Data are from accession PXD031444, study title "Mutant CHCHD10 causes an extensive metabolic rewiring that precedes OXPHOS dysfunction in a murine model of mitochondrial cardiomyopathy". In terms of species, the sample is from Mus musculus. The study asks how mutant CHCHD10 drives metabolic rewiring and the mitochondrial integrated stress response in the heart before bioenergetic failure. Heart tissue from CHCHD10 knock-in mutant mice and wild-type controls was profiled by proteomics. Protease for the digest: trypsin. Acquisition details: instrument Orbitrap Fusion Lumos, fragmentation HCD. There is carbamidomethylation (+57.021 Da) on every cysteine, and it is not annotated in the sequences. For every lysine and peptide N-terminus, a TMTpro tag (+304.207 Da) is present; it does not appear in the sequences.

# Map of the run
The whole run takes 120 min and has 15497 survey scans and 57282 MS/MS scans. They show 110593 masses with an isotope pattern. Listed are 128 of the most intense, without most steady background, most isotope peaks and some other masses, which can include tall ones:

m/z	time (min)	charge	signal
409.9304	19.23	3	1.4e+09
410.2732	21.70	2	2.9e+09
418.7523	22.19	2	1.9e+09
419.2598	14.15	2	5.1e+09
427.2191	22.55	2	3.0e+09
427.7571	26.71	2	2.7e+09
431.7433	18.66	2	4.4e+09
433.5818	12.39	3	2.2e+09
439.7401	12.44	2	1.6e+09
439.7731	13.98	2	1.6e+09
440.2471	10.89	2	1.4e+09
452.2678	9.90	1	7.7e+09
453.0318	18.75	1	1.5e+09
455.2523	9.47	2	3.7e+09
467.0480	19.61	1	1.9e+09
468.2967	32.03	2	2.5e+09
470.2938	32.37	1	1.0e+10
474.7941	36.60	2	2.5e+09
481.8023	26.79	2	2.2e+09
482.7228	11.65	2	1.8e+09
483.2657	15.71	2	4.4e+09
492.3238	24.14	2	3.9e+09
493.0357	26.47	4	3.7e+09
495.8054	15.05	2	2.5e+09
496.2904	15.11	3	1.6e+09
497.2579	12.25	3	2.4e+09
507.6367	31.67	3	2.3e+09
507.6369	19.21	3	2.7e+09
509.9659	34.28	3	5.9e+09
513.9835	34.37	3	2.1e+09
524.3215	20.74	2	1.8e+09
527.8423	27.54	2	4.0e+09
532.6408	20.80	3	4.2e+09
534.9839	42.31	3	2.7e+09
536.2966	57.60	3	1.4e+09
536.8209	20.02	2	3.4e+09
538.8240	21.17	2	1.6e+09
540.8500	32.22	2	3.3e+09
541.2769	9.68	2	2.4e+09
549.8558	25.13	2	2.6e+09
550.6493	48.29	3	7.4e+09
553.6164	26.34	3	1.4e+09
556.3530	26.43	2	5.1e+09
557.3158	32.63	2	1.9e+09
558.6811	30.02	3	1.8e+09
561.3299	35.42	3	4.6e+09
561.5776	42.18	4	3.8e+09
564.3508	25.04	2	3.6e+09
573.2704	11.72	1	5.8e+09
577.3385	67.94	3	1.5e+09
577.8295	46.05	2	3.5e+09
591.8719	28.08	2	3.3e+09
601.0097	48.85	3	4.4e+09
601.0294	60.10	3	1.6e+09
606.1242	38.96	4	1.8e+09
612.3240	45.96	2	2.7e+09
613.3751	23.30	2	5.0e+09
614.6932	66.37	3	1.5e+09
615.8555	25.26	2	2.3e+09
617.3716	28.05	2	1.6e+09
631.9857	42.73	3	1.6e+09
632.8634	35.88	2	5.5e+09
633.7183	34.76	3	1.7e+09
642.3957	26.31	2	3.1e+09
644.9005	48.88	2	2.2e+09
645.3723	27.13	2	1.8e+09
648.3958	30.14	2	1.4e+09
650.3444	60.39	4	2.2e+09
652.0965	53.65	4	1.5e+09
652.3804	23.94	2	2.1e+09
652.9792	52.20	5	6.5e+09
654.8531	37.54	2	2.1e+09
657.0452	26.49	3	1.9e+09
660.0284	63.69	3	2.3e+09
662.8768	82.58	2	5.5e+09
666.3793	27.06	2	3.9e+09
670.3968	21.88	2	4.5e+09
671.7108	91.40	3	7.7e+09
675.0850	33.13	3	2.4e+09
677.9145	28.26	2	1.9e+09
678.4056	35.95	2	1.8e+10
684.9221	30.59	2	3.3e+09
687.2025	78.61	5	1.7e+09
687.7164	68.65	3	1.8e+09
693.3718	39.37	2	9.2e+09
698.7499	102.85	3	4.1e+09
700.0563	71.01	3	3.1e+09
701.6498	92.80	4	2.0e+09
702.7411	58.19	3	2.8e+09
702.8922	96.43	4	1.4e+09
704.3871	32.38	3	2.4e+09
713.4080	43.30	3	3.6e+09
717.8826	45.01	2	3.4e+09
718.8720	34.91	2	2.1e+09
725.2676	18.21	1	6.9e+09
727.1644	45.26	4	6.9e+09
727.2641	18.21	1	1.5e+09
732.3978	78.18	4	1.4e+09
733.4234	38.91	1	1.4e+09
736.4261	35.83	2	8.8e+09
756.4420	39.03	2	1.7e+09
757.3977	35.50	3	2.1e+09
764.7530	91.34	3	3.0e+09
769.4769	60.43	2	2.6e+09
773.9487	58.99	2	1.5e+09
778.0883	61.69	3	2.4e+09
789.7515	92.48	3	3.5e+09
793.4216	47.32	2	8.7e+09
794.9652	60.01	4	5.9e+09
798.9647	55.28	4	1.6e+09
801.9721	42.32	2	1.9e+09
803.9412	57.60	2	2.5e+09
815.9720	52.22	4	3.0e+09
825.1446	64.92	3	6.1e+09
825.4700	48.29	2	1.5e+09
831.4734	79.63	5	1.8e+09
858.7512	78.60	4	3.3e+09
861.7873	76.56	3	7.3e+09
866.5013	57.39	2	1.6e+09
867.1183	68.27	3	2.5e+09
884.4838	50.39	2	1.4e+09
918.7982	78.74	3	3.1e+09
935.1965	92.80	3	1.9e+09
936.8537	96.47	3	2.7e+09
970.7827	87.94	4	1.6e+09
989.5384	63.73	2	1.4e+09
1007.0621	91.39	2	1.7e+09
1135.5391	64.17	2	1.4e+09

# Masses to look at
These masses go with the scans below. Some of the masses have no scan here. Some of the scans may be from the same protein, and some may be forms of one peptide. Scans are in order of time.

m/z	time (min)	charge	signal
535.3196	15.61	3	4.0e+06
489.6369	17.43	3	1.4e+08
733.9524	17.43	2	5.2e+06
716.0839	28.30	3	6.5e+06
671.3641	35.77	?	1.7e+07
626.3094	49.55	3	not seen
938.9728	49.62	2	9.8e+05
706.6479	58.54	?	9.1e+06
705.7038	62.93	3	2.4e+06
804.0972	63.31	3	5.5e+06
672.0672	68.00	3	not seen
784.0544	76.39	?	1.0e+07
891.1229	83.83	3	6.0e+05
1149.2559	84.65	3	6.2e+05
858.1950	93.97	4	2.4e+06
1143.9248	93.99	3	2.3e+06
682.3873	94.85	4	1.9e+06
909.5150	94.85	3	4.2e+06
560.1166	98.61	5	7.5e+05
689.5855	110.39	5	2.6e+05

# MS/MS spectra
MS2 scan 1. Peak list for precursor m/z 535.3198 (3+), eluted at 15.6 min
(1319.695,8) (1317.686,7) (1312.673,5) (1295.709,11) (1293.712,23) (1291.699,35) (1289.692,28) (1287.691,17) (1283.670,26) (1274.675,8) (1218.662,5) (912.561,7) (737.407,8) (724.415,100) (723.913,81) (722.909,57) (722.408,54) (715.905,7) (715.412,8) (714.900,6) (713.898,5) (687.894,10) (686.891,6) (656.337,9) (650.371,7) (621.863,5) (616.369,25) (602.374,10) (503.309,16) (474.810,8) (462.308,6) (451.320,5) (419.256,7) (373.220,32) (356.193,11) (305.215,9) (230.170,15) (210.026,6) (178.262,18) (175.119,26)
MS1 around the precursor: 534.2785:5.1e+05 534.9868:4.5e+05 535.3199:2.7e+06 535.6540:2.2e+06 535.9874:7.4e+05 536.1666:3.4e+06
Fragment matches: y1 (175.119); y3 (373.220); y6 (656.337); y9++ (621.863); b2 (419.256); b4++ (474.810); b7++ (616.369); b9++ (715.412); y3-NH3 (356.193); intact tag (305.215)
Candidate: GGPKGPEPTR, probability 99%
From: Succinate dehydrogenase assembly factor 4, mitochondrial (Sdhaf4, Q8BTE0)

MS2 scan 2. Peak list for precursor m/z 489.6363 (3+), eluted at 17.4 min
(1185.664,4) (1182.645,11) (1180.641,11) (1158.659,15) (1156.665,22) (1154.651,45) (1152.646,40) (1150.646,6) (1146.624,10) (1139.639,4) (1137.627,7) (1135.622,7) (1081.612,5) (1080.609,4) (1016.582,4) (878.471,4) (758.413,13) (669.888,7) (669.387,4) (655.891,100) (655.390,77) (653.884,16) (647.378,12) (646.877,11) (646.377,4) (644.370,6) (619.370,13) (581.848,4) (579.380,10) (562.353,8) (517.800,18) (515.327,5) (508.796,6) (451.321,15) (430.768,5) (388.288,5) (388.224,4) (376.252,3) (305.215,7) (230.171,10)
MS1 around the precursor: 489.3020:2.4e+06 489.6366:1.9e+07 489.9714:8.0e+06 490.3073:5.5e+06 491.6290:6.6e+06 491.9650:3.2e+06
Fragment matches: y1 (451.321); y2 (579.380); b1 (376.252); b4++ (388.224); b6 (1016.582); b6++ (508.796); y2-NH3 (562.353); b2-NH3 (515.327); b3-NH3 (644.370); b4-NH3 (758.413); intact tag (305.215)
Candidate: ARENIQK, probability 90%
From: Elongation factor 1-delta (Eef1d, P57776)

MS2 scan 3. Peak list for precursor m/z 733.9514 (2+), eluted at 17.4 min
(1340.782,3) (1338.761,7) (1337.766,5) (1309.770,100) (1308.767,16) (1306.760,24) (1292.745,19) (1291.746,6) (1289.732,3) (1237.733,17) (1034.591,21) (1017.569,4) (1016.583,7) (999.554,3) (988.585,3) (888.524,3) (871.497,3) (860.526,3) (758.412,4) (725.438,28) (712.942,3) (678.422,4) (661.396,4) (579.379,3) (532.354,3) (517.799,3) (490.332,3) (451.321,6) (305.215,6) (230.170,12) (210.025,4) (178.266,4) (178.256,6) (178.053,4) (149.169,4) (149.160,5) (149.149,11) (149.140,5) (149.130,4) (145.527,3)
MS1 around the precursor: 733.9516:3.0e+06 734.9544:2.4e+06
Same neutral mass as scan 2, at another charge and at about the same time. Shared peaks include scan 2's b6, y1 and y2.
Fragment matches: y1 (451.321); y2 (579.379); b2 (532.354); b3 (661.396); b5 (888.524); b6 (1016.583); b4-NH3 (758.412); b5-NH3 (871.497); b6-NH3 (999.554); a5 (860.526); a6 (988.585); p-NH3++ (725.438); intact tag (305.215)
Candidate: ARENIQK, probability 98%
From: Elongation factor 1-delta (Eef1d, P57776)

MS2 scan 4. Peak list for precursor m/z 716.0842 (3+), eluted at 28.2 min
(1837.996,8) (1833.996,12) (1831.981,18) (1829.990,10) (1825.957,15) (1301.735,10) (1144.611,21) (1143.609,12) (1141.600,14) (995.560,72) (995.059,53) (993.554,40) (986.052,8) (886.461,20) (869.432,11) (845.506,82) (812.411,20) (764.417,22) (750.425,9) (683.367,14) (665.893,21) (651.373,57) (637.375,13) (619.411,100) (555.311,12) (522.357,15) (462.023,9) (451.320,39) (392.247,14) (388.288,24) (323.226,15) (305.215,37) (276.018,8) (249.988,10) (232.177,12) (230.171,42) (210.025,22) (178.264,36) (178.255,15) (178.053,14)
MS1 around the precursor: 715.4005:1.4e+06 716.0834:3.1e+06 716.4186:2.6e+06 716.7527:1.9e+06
Fragment matches: y1 (451.320); y2 (522.357); y3 (619.411); y5 (845.506); b1 (392.247); b2 (555.311); b3 (683.367); b4 (812.411); b5 (869.432); b6 (1301.735); b6++ (651.373); b8++ (764.417); intact tag (305.215)
Candidate: SYQEGKPEPAK, probability 99%
From: Succinate dehydrogenase assembly factor 4, mitochondrial (Sdhaf4, Q8BTE0)

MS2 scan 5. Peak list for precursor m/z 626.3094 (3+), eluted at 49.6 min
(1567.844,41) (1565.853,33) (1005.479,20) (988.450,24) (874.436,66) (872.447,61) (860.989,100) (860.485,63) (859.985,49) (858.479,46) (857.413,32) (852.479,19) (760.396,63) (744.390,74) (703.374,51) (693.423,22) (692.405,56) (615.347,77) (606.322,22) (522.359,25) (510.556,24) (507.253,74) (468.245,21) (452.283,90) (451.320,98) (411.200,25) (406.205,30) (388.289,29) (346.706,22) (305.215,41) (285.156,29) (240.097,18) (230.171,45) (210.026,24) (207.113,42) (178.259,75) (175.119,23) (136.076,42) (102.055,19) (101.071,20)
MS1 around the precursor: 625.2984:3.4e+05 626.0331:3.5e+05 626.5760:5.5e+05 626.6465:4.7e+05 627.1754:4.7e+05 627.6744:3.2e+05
Fragment matches: y1 (175.119); y4 (406.205); y5 (507.253); y6 (606.322); y7 (703.374); y8 (760.396); y9 (874.436); y10 (1005.479); b1 (452.283); b2 (615.347); b3 (744.390); b4 (872.447); y9-NH3 (857.413); y10-NH3 (988.450); immonium Q (101.071); immonium E (102.055); immonium Y (136.076); intact tag (305.215)
Candidate: FYEQMNGPVTSGSR, probability 99%
From: Elongation factor 1-delta (Eef1d, P57776)

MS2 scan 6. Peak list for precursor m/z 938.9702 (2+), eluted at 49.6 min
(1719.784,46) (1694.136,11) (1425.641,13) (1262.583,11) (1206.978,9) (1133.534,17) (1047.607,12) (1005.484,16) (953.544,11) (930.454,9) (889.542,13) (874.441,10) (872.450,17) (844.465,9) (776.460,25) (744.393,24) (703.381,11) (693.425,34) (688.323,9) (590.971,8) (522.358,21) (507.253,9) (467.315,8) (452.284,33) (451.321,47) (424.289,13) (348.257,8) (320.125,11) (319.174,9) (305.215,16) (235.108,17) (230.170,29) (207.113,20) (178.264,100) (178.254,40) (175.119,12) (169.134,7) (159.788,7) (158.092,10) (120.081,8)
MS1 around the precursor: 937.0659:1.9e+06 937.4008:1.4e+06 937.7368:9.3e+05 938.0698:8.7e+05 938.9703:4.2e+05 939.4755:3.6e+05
The same neutral mass as scan 5, in a different charge state and at about the same time. The peaks in common include scan 5's b1, b3, b4, y1, y5, y7, y9 and y10.
Fragment matches: y1 (175.119); y3 (319.174); y5 (507.253); y7 (703.381); y9 (874.441); y10 (1005.484); y11 (1133.534); y12 (1262.583); y13 (1425.641); b1 (452.284); b3 (744.393); b4 (872.450); y1-NH3 (158.092); a1 (424.289); p-NH3++ (930.454); immonium F (120.081); intact tag (305.215)
Candidate: FYEQMNGPVTSGSR, probability 90%
From: Elongation factor 1-delta (Eef1d, P57776)

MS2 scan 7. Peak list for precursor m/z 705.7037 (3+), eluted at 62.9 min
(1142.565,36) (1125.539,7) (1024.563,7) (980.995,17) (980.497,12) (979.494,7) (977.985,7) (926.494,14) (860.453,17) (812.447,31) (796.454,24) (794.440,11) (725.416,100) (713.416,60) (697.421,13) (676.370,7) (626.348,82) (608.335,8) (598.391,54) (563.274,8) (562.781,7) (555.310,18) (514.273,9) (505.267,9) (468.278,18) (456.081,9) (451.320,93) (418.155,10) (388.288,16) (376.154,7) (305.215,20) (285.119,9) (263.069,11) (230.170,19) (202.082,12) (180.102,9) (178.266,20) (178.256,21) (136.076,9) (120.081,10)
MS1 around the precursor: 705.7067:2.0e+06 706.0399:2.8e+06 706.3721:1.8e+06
Fragment matches: y1 (451.320); y2 (598.391); y3 (713.416); y4 (860.453); b1 (468.278); b2 (555.310); b3 (626.348); b4 (725.416); b5 (812.447); b6 (926.494); b8 (1142.565); y4-CH4SO (796.454); y6-CH4SO (1024.563); b3-H2O (608.335); b5-H2O (794.440); b8-NH3 (1125.539); a4 (697.421); int SN (202.082); int M[Oxidation]D (263.069); int DLM[Oxidation] (376.154); int SNTD (418.155); immonium F (120.081); immonium Y (136.076); intact tag (305.215)
Candidate: YSAVSNTDLM[Oxidation]DFK, probability 99%
From: Natriuretic peptides A (Nppa, P05125)

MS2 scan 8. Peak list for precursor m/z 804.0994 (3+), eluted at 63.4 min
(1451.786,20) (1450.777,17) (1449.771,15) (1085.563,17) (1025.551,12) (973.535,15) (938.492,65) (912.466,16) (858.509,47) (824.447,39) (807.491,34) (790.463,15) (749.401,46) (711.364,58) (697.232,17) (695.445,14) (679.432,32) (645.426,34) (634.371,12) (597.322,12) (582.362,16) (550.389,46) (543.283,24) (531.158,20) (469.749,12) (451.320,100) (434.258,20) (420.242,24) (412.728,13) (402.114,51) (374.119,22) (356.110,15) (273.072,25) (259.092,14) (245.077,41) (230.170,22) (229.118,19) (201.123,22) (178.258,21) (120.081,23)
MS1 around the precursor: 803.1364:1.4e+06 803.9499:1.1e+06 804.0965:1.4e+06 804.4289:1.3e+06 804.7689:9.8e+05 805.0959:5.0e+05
Fragment matches: y1 (451.320); y2 (550.389); y3 (679.432); y4 (807.491); b1 (434.258); b2 (597.322); b3 (711.364); b4 (824.447); b5 (938.492); b6 (1085.563); y4-NH3 (790.463); int TV (201.123); int EV (229.118); immonium F (120.081)
Candidate: EYNLNFSGSSTVQEVK, probability 99%
From: FAS-associated factor 1 (Faf1, P54731)

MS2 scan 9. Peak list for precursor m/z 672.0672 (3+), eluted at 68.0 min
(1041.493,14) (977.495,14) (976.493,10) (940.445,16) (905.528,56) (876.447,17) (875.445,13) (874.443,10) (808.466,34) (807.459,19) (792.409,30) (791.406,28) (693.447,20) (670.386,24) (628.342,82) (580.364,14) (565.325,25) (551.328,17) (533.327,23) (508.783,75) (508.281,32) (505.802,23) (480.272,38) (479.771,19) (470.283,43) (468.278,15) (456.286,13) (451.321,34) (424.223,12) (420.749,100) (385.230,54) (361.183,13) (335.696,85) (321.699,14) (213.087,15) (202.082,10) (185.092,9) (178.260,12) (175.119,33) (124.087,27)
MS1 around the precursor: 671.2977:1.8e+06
Fragment matches: y1 (451.321); y2 (580.364); y3 (693.447); y5 (905.528); b2 (533.327); b3 (670.386); b3++ (335.696); b4++ (385.230); b5++ (420.749); b6++ (470.283); b7++ (505.802); int PD-CO (185.092); int PD (213.087)
Candidate: LN[Deamidated]HVAVAVPDLEK, probability 98%
From: Methylmalonyl-CoA epimerase, mitochondrial (Mcee, Q9D1I5)

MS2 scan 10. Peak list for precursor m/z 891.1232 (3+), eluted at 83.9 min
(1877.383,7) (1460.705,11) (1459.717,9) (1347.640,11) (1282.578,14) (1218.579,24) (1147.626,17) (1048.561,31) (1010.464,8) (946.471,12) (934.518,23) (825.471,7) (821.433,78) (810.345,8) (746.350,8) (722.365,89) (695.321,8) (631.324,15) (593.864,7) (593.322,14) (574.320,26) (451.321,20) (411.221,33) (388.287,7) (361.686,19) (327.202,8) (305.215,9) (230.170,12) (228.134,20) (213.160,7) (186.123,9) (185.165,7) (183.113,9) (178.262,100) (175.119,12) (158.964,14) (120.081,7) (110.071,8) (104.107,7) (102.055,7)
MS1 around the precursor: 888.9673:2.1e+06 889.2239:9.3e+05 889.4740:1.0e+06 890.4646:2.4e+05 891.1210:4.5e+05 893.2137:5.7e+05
Fragment matches: y1 (175.119); y5 (695.321); y6 (810.345); y8 (1010.464); y11 (1282.578); b3 (593.322); b4 (722.365); b5 (821.433); b6 (934.518); b7 (1048.561); b8 (1147.626); y5-CH4SO (631.324); y6-CH4SO (746.350); y8-CH4SO (946.471); y11-CH4SO (1218.579); y13-CH4SO (1459.717); int VL-CO (185.165); int VL (213.160); int LN (228.134); int VLN (327.202); immonium E (102.055); intact tag (305.215)
Candidate: SSNEVLNVIQGNTTVDELM[Oxidation]MR at M+1, probability 55%; or SSNEVLNVIQGNTTVDELMM[Oxidation]R at M+1, probability 45%
The peaks do not settle the modification site.
From: FAS-associated factor 1 (Faf1, P54731)

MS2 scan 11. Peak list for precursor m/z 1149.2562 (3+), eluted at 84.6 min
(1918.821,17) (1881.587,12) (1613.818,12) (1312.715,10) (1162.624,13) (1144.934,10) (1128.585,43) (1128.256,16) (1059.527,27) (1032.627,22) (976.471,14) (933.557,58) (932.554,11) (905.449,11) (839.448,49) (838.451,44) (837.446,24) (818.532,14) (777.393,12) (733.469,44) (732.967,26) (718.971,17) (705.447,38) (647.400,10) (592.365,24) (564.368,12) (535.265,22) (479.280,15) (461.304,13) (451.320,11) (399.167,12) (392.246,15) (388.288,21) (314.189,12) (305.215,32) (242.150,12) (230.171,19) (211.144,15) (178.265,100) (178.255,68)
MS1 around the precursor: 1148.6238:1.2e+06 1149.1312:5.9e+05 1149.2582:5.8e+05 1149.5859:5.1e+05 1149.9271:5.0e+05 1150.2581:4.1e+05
Fragment matches: y4 (535.265); y6 (777.393); y7 (905.449); b1 (392.246); b2 (479.280); b3 (592.365); b4 (705.447); b5 (818.532); b6 (933.557); b7 (1032.627); b8++ (732.967); y9-CH4SO (1059.527); a3 (564.368); int PWD (399.167); intact tag (305.215); b8++ M+1 (733.469)
Candidate: SSILLDVKPWDDETDM[Oxidation]AQLETCVR, probability 99%
From: Elongation factor 1-delta (Eef1d, P57776)

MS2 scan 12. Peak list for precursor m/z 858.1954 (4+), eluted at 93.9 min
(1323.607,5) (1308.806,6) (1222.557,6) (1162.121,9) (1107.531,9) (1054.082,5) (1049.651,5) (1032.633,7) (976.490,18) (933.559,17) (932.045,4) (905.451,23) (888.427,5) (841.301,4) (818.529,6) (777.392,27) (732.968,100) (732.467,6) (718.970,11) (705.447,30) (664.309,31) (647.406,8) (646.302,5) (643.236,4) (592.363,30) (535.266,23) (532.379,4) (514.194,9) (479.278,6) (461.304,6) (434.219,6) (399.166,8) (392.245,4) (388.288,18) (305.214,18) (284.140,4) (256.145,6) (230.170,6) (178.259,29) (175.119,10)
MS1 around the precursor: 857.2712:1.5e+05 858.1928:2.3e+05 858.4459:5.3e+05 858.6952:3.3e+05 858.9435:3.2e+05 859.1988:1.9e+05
Relative to scan 11, this peptide measures about 15.99 Da lighter. Shared peaks include that scan's b4, b5, b6, b7, b8++, y4, y6 and y7.
Fragment matches: y1 (175.119); y3 (434.219); y4 (535.266); y5 (664.309); y6 (777.392); y7 (905.451); y8 (976.490); y9 (1107.531); y10 (1222.557); y11 (1323.607); b1 (392.245); b2 (479.278); b3 (592.363); b4 (705.447); b5 (818.529); b6 (933.559); b7 (1032.633); b8++ (732.968); b11++ (932.045); b13++ (1054.082); b15++ (1162.121); y5-H2O (646.302); y7-NH3 (888.427); int PW-CO (256.145); int PW (284.140); int PWD (399.166); int PWDD (514.194); int VK (532.379); int PWDDE (643.236); int DVK (647.406); intact tag (305.214)
Candidate: SSILLDVKPWDDETDMAQLETCVR, probability 99%
From: Elongation factor 1-delta (Eef1d, P57776)

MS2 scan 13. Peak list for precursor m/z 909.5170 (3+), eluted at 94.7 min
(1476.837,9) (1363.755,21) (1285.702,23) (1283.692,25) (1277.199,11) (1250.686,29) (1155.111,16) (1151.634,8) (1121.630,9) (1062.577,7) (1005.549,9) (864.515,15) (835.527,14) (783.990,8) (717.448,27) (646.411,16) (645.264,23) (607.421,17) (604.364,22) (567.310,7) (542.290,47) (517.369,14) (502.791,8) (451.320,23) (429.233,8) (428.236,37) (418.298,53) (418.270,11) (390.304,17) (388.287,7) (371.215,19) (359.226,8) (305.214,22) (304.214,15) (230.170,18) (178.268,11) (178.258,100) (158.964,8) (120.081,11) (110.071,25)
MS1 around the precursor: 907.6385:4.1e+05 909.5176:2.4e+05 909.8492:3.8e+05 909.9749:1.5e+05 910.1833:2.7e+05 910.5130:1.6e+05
Fragment matches: y1 (451.320); y2 (607.421); y2++ (304.214); y4 (835.527); y4++ (418.270); y7 (1121.630); y15++ (1005.549); y18++ (1155.111); b1 (418.298); b2 (517.369); b3 (646.411); b4 (717.448); b5 (864.515); b8 (1151.634); b9 (1250.686); b10 (1363.755); b11 (1476.837); a1 (390.304); immonium F (120.081); intact tag (305.214)
Candidate: IVEAFGTEVLLENGDIDRK, probability 99%
From: Dephospho-CoA kinase domain-containing protein (Dcakd, Q8BHC4)

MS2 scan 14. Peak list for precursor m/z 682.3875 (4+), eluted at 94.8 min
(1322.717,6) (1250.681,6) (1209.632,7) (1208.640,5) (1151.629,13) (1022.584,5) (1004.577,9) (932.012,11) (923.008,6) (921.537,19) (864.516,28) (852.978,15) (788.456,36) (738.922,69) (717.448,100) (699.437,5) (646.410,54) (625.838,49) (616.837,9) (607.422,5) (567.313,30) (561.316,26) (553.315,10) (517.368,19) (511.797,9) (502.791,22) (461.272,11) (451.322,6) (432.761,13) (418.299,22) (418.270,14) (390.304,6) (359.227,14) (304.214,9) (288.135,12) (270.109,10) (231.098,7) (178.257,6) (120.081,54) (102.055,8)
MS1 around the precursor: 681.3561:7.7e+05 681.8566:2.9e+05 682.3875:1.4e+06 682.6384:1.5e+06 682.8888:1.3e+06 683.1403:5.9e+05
The same neutral mass as scan 13, at another charge and at about the same time. Shared peaks include scan 13's b3, b4, b5, b8, y1, y2, y2++ and y4++.
Fragment matches: y1 (451.322); y2 (607.422); y2++ (304.214); y4++ (418.270); y7++ (561.316); y8++ (625.838); y10++ (738.922); y11++ (788.456); y12++ (852.978); y14++ (932.012); b1 (418.299); b2 (517.368); b3 (646.410); b4 (717.448); b5 (864.516); b6 (921.537); b7 (1022.584); b8 (1151.629); y8-H2O++ (616.837); y14-H2O++ (923.008); b4-H2O (699.437); b7-H2O (1004.577); a1 (390.304); int TE (231.098); immonium E (102.055); immonium F (120.081)
Candidate: IVEAFGTEVLLENGDIDRK, probability 99%
From: Dephospho-CoA kinase domain-containing protein (Dcakd, Q8BHC4)

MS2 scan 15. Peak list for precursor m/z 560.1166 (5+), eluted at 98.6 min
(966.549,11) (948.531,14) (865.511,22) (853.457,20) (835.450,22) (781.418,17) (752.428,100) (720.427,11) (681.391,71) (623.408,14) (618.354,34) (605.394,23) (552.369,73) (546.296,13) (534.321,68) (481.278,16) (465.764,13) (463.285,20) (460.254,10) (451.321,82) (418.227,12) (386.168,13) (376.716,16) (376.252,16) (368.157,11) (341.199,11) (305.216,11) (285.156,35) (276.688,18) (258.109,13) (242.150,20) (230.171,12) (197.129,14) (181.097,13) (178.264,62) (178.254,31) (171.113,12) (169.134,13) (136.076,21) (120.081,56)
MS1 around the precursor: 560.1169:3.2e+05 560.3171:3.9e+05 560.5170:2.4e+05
Fragment matches: y1 (451.321); y2 (552.369); y2++ (276.688); y3 (623.408); y5 (853.457); y6 (966.549); b1 (376.252); b2 (463.285); b3 (534.321); b4 (681.391); b5 (752.428); b6 (865.511); y3-H2O (605.394); y4-H2O (720.427); y5-H2O (835.450); y5-H2O++ (418.227); y6-H2O (948.531); int PV-CO (169.134); int AV (171.113); int PV (197.129); int LQ (242.150); int QE (258.109); int VNA (285.156); int QEQ-H2O (368.157); int QEQ (386.168); int FALQ (460.254); int PVVNA (481.278); immonium F (120.081); intact tag (305.216)
Candidate: ASAFALQEQPVVNAVIDDATK at M+1, probability 98%
From: Dihydrolipoyllysine-residue succinyltransferase component of 2-oxoglutarate dehydrogenase complex, mitochondrial (Dlst, Q9D2G2)

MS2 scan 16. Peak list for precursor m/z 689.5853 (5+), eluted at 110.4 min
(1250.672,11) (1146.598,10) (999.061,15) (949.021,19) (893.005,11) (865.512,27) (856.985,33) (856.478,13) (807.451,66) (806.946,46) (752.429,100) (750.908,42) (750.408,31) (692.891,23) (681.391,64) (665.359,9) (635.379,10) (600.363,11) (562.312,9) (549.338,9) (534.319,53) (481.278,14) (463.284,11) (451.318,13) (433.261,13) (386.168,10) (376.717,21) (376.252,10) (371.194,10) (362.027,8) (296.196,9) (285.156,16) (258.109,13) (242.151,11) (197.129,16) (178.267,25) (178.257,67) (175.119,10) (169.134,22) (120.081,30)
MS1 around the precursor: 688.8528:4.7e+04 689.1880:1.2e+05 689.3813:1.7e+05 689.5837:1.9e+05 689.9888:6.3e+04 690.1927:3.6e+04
Fragment matches: y1 (175.119); y5 (665.359); y6++ (549.338); y8++ (635.379); y9++ (692.891); y10++ (750.408); y11++ (806.946); y12++ (856.478); y14++ (949.021); b1 (376.252); b2 (463.284); b3 (534.319); b4 (681.391); b5 (752.429); b6 (865.512); b9 (1250.672); int PV-CO (169.134); int PV (197.129); int LQ (242.151); int QE (258.109); int VNA (285.156); int PVV (296.196); int LQE (371.194); int QEQ (386.168); int PVVNA (481.278); immonium F (120.081); y10++ M+1 (750.908); y11++ M+1 (807.451); y12++ M+1 (856.985)
Candidate: ASAFALQEQPVVNAVIDDATKEVVYR at M+2, probability 98%
From: Dihydrolipoyllysine-residue succinyltransferase component of 2-oxoglutarate dehydrogenase complex, mitochondrial (Dlst, Q9D2G2)

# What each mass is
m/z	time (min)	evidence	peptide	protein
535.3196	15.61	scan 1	GGPKGPEPTR	Sdhaf4
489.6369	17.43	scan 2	ARENIQK	Eef1d
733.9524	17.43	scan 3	ARENIQK	Eef1d
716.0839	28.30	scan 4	SYQEGKPEPAK	Sdhaf4
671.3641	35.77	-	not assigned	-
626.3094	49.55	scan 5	FYEQMNGPVTSGSR	Eef1d
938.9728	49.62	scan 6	FYEQMNGPVTSGSR	Eef1d
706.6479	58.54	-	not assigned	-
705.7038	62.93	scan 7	YSAVSNTDLM[Oxidation]DFK	Nppa
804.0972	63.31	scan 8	EYNLNFSGSSTVQEVK	Faf1
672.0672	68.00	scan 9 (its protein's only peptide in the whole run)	LN[Deamidated]HVAVAVPDLEK	Mcee (rests on one peptide)
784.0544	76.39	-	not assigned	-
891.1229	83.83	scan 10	SSNEVLNVIQGNTTVDELM[Oxidation]MR at M+1 (site uncertain)	Faf1
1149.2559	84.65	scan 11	SSILLDVKPWDDETDM[Oxidation]AQLETCVR	Eef1d
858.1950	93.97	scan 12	SSILLDVKPWDDETDMAQLETCVR	Eef1d
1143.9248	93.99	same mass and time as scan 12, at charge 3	SSILLDVKPWDDETDMAQLETCVR	Eef1d
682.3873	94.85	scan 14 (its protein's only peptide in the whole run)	IVEAFGTEVLLENGDIDRK	Dcakd (rests on one peptide)
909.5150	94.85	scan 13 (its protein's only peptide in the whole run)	IVEAFGTEVLLENGDIDRK	Dcakd (rests on one peptide)
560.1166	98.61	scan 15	ASAFALQEQPVVNAVIDDATK at M+1	Dlst
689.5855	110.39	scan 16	ASAFALQEQPVVNAVIDDATKEVVYR at M+2	Dlst

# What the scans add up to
- Scans 1 and 4: 2 peptides of Succinate dehydrogenase assembly factor 4, mitochondrial (Sdhaf4, Q8BTE0). These scans cover residues 31-41 and 82-91 of its 104 residues.
- Scans 2, 3, 5, 6, 11 and 12: 3 peptides of Elongation factor 1-delta (Eef1d, P57776). These scans cover residues 25-38, 53-59 and 196-219 of its 281 residues.
- Scans 8 and 10: 2 peptides of FAS-associated factor 1 (Faf1, P54731). These scans cover residues 205-220 and 458-478 of its 649 residues.
- Scans 15 and 16: 2 peptides of Dihydrolipoyllysine-residue succinyltransferase component of 2-oxoglutarate dehydrogenase complex, mitochondrial (Dlst, Q9D2G2). These scans cover residues 288-313 of its 454 residues.